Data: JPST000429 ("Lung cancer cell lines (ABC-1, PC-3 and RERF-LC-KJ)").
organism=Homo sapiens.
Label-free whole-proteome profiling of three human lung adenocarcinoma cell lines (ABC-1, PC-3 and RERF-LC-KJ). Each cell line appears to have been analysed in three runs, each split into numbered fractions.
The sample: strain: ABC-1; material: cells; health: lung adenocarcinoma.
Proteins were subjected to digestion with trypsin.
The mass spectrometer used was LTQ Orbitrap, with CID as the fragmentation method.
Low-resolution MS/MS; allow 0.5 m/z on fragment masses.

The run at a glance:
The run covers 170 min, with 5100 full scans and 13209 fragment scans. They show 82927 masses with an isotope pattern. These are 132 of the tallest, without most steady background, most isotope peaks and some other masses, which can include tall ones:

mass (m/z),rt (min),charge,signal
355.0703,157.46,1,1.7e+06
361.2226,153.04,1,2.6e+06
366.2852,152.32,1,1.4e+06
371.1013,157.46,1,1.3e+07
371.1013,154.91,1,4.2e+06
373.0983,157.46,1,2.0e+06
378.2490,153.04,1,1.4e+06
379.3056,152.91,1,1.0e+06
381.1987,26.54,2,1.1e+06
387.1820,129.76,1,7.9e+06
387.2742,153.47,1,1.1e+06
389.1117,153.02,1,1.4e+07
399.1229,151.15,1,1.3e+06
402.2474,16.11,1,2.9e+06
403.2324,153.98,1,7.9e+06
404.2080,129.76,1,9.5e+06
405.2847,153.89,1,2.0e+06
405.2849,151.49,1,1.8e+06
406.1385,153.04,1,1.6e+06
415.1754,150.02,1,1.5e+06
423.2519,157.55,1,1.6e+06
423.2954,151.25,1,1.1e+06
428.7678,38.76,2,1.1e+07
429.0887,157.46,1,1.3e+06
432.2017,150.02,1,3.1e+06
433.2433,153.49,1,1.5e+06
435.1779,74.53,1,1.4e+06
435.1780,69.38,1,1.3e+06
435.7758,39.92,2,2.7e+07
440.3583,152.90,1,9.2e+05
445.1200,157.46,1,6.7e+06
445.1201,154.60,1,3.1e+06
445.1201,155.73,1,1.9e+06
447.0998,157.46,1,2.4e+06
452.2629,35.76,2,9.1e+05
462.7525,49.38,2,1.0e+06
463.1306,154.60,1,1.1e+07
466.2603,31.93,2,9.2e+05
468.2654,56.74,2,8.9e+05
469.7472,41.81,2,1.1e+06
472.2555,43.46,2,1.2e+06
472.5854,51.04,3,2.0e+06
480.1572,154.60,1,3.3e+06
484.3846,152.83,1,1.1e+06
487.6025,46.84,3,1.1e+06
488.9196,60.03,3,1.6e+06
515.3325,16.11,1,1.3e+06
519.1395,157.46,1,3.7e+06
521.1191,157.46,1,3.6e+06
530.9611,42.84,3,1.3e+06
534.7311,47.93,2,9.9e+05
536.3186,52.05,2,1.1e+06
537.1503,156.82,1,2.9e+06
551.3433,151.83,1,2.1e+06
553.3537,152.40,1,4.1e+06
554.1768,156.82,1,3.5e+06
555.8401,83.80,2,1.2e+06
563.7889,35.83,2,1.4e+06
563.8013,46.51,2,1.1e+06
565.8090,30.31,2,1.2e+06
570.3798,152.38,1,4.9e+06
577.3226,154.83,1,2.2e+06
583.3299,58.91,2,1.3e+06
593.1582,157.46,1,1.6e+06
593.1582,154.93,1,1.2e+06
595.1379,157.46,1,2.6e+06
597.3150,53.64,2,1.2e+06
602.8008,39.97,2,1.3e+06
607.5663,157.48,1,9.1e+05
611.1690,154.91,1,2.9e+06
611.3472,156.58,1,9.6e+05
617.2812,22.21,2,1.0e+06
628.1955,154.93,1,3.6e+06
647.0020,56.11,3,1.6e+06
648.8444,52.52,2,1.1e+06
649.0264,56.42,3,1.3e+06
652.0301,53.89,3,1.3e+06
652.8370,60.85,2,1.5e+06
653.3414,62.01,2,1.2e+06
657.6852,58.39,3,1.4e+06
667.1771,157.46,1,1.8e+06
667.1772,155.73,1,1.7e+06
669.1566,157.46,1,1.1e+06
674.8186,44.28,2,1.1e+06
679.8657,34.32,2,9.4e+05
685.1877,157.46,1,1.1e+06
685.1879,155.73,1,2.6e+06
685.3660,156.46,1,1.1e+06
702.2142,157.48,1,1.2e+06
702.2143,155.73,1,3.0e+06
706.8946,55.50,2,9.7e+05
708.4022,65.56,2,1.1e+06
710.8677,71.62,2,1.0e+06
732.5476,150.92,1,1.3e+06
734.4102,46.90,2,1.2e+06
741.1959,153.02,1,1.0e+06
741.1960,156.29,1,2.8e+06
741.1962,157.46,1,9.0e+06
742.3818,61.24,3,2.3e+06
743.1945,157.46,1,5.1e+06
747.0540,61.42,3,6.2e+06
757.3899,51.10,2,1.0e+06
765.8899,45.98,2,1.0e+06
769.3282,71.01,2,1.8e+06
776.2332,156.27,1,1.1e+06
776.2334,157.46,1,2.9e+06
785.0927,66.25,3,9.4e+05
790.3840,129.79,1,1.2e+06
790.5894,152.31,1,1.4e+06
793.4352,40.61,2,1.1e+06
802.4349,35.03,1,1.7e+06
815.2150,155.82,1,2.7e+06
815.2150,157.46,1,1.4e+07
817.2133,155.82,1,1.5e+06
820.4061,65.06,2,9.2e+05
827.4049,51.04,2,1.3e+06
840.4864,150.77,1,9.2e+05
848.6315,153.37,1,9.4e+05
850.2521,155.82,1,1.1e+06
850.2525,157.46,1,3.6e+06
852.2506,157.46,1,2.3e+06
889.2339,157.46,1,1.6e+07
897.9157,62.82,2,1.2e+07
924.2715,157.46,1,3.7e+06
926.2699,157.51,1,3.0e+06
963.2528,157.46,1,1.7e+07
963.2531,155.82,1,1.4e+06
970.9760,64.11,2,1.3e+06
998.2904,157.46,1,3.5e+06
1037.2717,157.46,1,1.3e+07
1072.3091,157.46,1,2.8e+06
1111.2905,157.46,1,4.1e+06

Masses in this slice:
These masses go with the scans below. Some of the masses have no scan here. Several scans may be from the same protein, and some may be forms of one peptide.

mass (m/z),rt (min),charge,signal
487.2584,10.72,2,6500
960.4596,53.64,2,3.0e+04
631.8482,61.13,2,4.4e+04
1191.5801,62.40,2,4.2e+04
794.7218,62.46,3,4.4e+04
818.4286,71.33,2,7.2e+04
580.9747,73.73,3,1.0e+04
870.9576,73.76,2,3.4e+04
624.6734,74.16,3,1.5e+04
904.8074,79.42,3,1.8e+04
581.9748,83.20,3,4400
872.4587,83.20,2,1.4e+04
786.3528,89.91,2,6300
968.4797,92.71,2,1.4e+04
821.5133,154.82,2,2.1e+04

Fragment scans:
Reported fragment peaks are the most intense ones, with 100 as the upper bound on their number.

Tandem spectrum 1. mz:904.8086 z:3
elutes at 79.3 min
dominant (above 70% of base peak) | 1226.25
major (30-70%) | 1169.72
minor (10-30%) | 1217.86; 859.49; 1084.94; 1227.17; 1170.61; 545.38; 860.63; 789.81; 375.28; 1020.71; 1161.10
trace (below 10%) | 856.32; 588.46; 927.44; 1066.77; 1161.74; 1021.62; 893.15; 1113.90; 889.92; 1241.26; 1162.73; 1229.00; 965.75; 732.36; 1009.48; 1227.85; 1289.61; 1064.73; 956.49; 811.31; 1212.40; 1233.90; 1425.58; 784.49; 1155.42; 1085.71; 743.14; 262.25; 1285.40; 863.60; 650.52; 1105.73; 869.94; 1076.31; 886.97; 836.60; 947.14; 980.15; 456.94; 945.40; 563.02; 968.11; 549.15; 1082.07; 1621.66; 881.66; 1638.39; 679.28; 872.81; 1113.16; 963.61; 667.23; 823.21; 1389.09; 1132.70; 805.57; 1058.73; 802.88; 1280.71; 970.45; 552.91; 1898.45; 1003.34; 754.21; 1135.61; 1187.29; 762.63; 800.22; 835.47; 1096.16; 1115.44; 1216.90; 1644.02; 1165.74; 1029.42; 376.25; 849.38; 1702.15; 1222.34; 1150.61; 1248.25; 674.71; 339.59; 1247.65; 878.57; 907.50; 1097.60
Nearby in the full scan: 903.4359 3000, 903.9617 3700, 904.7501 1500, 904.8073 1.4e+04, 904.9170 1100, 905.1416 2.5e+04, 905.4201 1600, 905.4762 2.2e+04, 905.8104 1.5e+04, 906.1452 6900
Proposed sequence: ETPLKPIPVEALC[+71.0371]DFEGEQGLISR
Certainty: highly likely
Protein: Periplakin (PPL, O60437)
Peaks accounted for: 262.25: y2, 375.28: y3, 545.38: y5, 859.49: y8, 1135.61: y10, 588.46: b11^2+, 789.81: b14^2+, 1020.71: b18^2+, 1084.94: b19^2+, 1113.16: b20^2+, 1169.72: b21^2+, 1226.25: b22^2+, 784.49: y7-H2O, 376.25: y3 isotope

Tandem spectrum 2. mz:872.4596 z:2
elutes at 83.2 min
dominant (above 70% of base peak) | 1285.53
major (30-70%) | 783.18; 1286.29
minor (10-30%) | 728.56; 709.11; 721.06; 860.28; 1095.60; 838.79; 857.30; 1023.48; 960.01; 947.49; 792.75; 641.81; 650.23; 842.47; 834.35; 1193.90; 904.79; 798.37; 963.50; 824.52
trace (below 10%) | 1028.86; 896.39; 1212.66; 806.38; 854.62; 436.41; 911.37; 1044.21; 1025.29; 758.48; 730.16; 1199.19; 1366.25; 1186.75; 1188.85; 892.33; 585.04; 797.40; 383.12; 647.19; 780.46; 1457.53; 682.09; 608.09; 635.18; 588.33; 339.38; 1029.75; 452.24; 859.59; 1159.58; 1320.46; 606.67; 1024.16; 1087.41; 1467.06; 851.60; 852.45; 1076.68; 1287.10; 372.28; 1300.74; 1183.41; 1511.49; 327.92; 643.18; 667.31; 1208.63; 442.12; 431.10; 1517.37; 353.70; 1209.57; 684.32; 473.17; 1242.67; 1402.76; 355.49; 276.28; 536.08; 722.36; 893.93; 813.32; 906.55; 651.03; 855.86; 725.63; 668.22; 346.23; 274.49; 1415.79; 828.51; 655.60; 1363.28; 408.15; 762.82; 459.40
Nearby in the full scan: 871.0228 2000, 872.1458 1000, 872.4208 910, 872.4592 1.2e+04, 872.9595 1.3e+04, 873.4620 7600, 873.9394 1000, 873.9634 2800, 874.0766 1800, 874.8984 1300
Proposed sequence: IDVMPIQILANEEMK
Certainty: almost certain
Protein: Adhesion G protein-coupled receptor F5 (ADGRF5, Q8IZF2)
Peaks accounted for: 536.08: y4, 650.23: y5, 721.06: y6, 834.35: y7, 947.49: y8, 1285.53: y11, 709.11: y12^2+, 758.48: y13^2+, 797.40: b7, 1023.48: b9, 1208.63: b11, 780.46: b7-NH3, 892.33: b8-H2O, 1076.68: b10-H2O, 431.10: a4, 651.03: y5 isotope, 1209.57: b11 isotope

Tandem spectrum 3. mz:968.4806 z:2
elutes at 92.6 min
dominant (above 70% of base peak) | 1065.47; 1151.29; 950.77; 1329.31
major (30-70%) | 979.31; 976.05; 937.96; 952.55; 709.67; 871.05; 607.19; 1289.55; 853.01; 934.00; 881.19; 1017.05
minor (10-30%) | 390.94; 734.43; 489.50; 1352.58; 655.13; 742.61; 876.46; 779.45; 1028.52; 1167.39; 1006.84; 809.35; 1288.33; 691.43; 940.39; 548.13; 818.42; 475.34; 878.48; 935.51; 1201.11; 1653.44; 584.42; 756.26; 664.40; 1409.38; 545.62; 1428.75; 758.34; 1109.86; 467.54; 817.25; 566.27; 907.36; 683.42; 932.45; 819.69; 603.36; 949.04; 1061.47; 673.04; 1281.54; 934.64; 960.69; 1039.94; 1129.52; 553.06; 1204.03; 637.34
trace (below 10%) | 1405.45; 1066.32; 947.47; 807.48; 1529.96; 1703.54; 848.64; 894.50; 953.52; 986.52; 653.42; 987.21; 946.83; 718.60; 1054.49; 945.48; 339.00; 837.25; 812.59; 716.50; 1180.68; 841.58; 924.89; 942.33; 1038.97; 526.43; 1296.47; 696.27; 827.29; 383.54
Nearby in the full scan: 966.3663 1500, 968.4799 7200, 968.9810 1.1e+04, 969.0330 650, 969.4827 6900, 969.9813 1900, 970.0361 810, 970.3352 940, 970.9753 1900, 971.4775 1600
Proposed sequence: DGTYAVTYVPLTAGMYTL
Certainty: more likely than not
Protein: Filamin-B (FLNB, O75369), if the peptide is right
Peaks accounted for: 655.13: y6, 756.26: y7, 1065.47: y10, 1329.31: y12, 1428.75: y13, 607.19: b6, 871.05: b8, 1180.68: b11, 1281.54: b12, 1352.58: b13, 1409.38: b14, 1703.54: b16, 942.33: a9, 1066.32: y10 isotope

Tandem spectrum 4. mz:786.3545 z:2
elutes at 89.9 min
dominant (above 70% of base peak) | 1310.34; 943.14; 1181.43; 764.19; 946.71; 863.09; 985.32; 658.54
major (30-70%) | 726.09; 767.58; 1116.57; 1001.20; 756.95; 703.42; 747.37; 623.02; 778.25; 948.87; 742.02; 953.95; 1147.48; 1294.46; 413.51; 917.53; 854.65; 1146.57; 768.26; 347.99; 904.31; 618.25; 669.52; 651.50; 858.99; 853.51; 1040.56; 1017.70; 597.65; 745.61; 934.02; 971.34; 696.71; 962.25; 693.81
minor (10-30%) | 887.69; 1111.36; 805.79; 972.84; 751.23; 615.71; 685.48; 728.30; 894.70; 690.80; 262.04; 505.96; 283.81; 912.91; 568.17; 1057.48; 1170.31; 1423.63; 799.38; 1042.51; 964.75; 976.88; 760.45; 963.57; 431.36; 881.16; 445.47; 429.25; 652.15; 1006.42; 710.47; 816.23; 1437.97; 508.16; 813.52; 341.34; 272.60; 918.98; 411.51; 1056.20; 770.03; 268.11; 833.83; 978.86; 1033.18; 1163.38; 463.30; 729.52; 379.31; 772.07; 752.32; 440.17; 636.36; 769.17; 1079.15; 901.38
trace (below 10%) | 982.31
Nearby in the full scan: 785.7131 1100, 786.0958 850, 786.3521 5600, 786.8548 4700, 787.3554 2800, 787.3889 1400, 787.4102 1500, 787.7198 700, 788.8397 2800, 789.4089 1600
Proposed sequence: NFEDFYSFMIMK
Certainty: highly likely
Protein: Sterile alpha motif domain-containing protein 9 (SAMD9, Q5K651)
Peaks accounted for: 1181.43: y9, 1310.34: y10, 262.04: b2, 505.96: b4, 816.23: b6, 1294.46: b10, 652.15: y5-NH3, 901.38: y7-H2O, 1163.38: b9-H2O or y9-H2O

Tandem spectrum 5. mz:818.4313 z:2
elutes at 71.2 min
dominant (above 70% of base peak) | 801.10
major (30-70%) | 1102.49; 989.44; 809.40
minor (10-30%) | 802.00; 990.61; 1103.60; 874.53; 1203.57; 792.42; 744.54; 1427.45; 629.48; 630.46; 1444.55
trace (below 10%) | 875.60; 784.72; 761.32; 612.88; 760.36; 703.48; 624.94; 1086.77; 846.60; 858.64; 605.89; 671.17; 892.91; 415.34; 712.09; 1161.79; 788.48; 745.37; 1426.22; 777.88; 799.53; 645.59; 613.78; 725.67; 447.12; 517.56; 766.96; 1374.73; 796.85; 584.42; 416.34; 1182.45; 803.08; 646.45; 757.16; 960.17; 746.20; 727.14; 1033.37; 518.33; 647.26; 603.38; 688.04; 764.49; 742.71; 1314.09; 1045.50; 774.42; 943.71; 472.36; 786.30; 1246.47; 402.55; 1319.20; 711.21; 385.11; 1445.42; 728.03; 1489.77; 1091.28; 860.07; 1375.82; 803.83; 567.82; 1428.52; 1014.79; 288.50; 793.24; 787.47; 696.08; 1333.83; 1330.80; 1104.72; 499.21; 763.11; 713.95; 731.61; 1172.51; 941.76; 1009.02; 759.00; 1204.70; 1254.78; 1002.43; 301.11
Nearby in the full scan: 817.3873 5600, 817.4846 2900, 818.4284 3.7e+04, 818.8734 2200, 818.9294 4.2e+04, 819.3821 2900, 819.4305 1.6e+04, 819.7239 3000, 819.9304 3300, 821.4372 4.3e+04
Proposed sequence: GLQNHPMVLPIC[+71.0371]SR
Certainty: about even
Protein: Valine--tRNA ligase, mitochondrial (VARS2, Q5ST30), if the peptide is right
Peaks accounted for: 858.64: y7, 989.44: y8, 1086.77: y9, 1374.73: b12, 760.36: b7-H2O, 761.32: b7-NH3, 629.48: b6-H2O or y5-NH3, 809.40: precursor-H2O^2+, 1375.82: b12 isotope

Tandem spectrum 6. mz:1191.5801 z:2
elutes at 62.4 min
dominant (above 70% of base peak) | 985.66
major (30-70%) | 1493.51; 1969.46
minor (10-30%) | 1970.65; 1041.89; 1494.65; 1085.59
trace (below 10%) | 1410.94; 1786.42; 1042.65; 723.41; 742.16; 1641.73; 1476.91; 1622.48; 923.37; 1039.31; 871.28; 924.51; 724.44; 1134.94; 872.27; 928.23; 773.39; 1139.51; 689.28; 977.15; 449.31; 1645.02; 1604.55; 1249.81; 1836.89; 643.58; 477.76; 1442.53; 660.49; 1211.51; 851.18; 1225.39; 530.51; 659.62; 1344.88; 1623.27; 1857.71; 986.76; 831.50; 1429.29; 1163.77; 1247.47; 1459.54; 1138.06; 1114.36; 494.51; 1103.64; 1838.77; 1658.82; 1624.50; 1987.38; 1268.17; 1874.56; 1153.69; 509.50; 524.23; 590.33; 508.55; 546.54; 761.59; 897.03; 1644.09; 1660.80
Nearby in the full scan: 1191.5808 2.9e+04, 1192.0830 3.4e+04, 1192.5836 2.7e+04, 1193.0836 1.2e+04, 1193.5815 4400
Proposed sequence: LVSIPSYEPQETDSLSQMETK
Certainty: almost certain
Protein: Periplakin (PPL, O60437)
Peaks accounted for: 723.41: y6, 923.37: y8, 1139.51: y10, 1493.51: y13, 1622.48: y14, 1969.46: y17, 985.66: y17^2+, 1041.89: y18^2+, 1085.59: y19^2+, 1134.94: y20^2+, 1459.54: b13, 1604.55: y14-H2O, 742.16: b7-H2O, 871.28: b8-H2O, 1225.39: b11-H2O, 1442.53: b13-NH3, 1641.73: b15-H2O, 1857.71: b17-NH3, 724.44: y6 isotope, 1494.65: y13 isotope, 1970.65: y17 isotope

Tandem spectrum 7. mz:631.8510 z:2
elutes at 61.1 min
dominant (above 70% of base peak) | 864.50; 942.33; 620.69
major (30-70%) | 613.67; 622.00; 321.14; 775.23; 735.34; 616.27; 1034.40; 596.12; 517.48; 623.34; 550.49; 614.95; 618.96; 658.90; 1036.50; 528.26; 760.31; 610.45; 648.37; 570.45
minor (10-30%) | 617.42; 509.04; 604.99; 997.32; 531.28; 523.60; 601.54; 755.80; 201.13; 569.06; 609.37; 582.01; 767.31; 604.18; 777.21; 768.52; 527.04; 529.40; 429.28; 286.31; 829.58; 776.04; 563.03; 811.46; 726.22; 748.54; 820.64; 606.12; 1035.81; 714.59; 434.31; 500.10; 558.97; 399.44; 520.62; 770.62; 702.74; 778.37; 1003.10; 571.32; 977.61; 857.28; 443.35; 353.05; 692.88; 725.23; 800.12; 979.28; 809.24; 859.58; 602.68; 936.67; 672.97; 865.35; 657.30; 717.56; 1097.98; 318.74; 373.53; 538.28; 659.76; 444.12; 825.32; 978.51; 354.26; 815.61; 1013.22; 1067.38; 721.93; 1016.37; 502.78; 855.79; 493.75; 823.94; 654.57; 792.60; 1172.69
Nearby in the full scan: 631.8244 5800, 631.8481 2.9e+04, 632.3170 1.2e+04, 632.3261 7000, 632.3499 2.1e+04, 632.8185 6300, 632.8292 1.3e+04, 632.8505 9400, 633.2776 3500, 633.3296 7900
Proposed sequence: DLGLESTLISSK
Certainty: almost certain
Protein: Rho guanine nucleotide exchange factor 12 (ARHGEF12, Q9NZN5)
Peaks accounted for: 321.14: y3, 434.31: y4, 648.37: y6, 735.34: y7, 864.50: y8, 977.61: y9, 1034.40: y10, 528.26: b5, 942.33: b9, 201.13: a2, 865.35: y8 isotope, 978.51: y9 isotope

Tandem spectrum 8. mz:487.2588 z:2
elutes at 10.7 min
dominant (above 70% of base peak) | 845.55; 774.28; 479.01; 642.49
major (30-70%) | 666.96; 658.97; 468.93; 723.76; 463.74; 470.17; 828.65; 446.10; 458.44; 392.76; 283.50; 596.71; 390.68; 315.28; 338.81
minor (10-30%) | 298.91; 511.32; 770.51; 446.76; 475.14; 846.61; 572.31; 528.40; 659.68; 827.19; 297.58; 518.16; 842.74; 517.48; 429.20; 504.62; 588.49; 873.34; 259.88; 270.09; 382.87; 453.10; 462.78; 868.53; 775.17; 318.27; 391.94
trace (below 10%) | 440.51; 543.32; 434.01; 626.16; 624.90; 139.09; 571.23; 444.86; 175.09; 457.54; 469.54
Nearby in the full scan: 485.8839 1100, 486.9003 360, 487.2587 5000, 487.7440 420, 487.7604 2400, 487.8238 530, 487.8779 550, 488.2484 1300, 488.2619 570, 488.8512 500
Proposed sequence: KADAAANQGK
Certainty: almost certain
Protein: Ribosome-binding protein 1 (RRBP1, Q9P2E9)
Peaks accounted for: 446.10: y4, 517.48: y5, 588.49: y6, 659.68: y7, 774.28: y8, 845.55: y9, 315.28: b3, 457.54: b5, 528.40: b6, 642.49: b7, 770.51: b8, 571.23: y6-NH3, 511.32: b6-NH3, 775.17: y8 isotope, 846.61: y9 isotope

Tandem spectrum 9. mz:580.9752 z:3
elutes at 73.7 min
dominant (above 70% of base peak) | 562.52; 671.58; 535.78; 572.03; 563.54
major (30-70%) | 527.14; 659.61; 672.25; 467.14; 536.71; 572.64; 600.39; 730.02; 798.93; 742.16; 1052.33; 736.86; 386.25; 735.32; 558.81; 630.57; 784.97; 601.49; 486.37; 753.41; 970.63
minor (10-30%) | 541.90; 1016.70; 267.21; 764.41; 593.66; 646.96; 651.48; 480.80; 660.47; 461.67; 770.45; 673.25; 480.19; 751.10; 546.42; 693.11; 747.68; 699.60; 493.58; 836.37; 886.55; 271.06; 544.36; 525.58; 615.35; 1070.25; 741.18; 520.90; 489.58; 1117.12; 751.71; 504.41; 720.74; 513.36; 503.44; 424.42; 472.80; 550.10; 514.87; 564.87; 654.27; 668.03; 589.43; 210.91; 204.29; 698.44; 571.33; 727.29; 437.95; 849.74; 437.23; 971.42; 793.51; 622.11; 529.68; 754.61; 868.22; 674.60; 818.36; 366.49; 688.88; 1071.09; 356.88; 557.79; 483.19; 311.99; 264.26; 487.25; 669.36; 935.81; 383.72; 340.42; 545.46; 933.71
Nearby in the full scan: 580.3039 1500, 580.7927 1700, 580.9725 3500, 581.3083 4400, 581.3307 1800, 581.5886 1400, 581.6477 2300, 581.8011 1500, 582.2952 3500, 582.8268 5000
Proposed sequence: WTPVGMADLVAPEQVK
Certainty: highly likely
Protein: Cyclin-G-associated kinase (GAK, O14976)
Peaks accounted for: 503.44: y4, 600.39: y5, 671.58: y6, 770.45: y7, 672.25: b6, 486.37: b9^2+, 571.33: b11^2+, 562.52: b11-H2O^2+, 535.78: b10^2+ or y10^2+, 673.25: b6 isotope

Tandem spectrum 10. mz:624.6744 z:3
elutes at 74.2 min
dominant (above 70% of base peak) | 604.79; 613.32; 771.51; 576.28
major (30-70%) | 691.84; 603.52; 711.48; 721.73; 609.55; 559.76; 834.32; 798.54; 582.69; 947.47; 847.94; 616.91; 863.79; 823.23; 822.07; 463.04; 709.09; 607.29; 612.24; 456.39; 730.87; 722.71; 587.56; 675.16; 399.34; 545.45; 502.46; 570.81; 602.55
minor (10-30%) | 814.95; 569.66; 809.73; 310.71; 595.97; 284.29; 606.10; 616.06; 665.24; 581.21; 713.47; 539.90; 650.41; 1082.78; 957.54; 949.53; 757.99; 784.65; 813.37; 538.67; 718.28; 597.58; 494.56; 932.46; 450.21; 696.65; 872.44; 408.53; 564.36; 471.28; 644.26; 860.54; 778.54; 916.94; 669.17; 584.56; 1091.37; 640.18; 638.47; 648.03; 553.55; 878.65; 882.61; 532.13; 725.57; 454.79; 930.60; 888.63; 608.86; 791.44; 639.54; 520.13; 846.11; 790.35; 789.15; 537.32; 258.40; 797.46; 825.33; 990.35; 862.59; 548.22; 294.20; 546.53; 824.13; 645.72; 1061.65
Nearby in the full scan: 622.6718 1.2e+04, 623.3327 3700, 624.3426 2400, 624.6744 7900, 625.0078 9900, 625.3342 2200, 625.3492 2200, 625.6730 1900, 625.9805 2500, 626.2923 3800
Compared with scan 2, the neutral mass is about 128.10 Da heavier. Recurring here: scan 2's y5, y7, y8 and y12^2+.
Proposed sequence: KIDVMPIQILANEEMK
Certainty: almost certain
Protein: Adhesion G protein-coupled receptor F5 (ADGRF5, Q8IZF2)
Peaks accounted for: 650.41: y5, 834.32: y7, 947.47: y8, 709.09: y12^2+, 872.44: y15^2+, 456.39: b4, 294.20: b5^2+, 797.46: b7, 399.34: b7^2+, 520.13: b9^2+, 576.28: b10^2+, 612.24: b11^2+, 669.17: b12^2+, 863.79: b15^2+

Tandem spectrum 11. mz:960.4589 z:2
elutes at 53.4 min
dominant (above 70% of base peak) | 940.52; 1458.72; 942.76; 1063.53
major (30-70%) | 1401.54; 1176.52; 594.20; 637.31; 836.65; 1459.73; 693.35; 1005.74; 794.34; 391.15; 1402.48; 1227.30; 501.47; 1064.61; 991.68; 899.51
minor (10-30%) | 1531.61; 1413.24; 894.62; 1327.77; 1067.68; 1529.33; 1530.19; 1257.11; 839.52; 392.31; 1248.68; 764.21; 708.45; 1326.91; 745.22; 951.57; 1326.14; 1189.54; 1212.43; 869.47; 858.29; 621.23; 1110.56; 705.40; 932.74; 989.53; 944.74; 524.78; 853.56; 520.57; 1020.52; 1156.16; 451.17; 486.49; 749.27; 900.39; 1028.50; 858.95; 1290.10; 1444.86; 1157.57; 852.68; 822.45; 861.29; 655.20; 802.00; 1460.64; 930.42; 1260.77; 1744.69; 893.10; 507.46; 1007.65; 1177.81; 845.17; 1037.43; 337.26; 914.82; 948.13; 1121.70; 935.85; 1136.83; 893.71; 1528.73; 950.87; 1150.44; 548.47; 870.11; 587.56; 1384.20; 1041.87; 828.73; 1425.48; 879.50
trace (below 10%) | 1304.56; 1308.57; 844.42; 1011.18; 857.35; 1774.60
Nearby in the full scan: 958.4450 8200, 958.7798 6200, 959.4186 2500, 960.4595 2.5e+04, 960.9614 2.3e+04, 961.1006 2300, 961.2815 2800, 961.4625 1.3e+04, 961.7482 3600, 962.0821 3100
Proposed sequence: C[+71.0371]SEAGPGALGLEAVSDSGTK
Certainty: highly likely
Protein: Filamin-B (FLNB, O75369)
Peaks accounted for: 594.20: y6, 693.35: y7, 764.21: y8, 1063.53: y11, 1176.52: y12, 1304.56: y14, 1401.54: y15, 1458.72: y16, 391.15: b3, 857.35: b9, 1227.30: b13, 1528.73: b16, 655.20: b7-H2O, 1308.57: b14-H2O, 951.57: precursor-H2O^2+, 1064.61: y11 isotope, 1402.48: y15 isotope, 1459.73: y16 isotope

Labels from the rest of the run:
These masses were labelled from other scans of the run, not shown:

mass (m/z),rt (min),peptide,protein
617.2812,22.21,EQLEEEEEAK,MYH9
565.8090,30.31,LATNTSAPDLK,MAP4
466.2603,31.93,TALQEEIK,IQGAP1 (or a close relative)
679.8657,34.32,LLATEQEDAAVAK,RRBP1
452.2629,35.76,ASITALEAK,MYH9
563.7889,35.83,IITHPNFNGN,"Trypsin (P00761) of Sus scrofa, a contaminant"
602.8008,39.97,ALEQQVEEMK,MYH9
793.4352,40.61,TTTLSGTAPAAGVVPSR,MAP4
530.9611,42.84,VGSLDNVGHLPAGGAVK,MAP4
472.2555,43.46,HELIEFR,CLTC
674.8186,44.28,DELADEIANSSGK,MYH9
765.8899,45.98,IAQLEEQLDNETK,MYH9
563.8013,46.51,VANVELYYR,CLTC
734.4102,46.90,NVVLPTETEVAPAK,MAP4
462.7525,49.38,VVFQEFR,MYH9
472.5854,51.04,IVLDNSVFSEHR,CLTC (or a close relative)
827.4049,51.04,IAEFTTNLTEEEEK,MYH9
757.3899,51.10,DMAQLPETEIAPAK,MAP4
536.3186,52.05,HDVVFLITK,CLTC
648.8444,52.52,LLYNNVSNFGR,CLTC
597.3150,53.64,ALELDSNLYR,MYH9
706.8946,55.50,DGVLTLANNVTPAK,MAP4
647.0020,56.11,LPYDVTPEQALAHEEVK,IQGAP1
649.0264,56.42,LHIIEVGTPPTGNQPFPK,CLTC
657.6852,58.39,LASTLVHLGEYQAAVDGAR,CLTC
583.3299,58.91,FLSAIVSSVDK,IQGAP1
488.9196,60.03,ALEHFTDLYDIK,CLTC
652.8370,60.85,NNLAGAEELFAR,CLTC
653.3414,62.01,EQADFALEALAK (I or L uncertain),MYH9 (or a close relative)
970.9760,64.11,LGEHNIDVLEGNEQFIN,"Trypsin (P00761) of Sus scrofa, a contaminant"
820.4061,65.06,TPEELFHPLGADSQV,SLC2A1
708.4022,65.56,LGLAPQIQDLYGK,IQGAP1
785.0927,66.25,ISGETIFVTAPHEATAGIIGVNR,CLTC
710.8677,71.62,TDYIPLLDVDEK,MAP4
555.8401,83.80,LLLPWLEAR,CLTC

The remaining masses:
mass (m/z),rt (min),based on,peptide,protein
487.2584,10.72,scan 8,KADAAANQGK,RRBP1
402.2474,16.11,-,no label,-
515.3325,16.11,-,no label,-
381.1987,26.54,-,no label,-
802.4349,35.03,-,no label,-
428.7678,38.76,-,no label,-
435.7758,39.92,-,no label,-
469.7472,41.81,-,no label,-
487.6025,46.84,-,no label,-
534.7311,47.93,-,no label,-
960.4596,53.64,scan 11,C[+71.0371]SEAGPGALGLEAVSDSGTK,FLNB
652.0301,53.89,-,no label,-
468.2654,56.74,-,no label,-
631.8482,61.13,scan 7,DLGLESTLISSK,ARHGEF12
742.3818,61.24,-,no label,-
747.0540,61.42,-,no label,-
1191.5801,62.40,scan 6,LVSIPSYEPQETDSLSQMETK,PPL
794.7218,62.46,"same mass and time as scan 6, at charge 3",LVSIPSYEPQETDSLSQMETK,PPL
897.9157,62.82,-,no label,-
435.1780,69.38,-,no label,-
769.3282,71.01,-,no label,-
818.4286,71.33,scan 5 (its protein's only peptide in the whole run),GLQNHPMVLPIC[+71.0371]SR (uncertain),"VARS2, if the peptide is right (rests on one peptide)"
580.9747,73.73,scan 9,WTPVGMADLVAPEQVK,GAK
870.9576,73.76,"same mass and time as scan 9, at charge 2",WTPVGMADLVAPEQVK,GAK
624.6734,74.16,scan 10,KIDVMPIQILANEEMK,ADGRF5
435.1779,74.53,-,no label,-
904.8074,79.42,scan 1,ETPLKPIPVEALC[+71.0371]DFEGEQGLISR,PPL
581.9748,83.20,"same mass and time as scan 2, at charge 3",IDVMPIQILANEEMK,ADGRF5
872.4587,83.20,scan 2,IDVMPIQILANEEMK,ADGRF5
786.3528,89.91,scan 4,NFEDFYSFMIMK,SAMD9
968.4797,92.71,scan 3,DGTYAVTYVPLTAGMYTL (uncertain),"FLNB, if the peptide is right"
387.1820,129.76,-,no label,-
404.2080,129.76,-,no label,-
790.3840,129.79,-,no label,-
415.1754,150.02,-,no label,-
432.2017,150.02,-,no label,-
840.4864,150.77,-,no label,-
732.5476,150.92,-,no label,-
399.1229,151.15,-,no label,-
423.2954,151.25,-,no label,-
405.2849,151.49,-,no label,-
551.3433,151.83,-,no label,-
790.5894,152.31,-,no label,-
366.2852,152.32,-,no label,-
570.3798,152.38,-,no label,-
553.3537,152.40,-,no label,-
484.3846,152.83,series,"likely a PEG-type polymer or detergent, one of a series 44.026 Da apart in neutral mass",-
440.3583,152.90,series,"likely a PEG-type polymer or detergent, one of a series 44.026 Da apart in neutral mass",-
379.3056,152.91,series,"likely a PEG-type polymer or detergent, one of a series 44.026 Da apart in neutral mass",-
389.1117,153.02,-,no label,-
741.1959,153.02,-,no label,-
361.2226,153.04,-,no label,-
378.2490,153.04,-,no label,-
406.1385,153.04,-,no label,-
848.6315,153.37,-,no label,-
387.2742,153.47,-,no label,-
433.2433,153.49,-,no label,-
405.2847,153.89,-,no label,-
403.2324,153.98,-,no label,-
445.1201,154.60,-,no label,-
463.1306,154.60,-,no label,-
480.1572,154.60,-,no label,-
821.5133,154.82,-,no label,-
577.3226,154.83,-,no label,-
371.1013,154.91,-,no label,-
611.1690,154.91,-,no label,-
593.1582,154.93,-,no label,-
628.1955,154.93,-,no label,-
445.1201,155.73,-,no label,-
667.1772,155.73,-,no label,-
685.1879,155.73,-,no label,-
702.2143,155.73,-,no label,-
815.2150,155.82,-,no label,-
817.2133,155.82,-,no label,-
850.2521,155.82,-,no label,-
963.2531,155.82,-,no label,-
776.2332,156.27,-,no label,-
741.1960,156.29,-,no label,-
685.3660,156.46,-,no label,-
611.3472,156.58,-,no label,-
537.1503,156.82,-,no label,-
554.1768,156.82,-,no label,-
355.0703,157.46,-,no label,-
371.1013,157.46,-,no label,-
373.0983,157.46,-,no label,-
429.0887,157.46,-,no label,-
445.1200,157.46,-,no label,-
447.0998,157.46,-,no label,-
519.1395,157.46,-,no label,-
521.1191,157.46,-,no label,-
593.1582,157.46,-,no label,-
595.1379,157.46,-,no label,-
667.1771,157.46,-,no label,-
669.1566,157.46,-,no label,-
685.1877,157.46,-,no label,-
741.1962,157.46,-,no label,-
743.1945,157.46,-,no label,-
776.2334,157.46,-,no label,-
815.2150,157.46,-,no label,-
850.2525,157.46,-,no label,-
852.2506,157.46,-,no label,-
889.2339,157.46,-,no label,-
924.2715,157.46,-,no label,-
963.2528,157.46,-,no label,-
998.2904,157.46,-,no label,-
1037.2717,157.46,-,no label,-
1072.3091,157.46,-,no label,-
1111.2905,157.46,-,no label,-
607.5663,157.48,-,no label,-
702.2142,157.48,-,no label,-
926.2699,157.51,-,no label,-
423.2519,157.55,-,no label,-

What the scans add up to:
- Scans 1 and 6: 2 peptides of Periplakin (PPL, O60437). These scans cover residues 396-419 and 746-766 of its 1756 residues.
- Scans 2 and 10: 2 peptides of Adhesion G protein-coupled receptor F5 (ADGRF5, Q8IZF2). These scans cover residues 364-379 of its 1346 residues.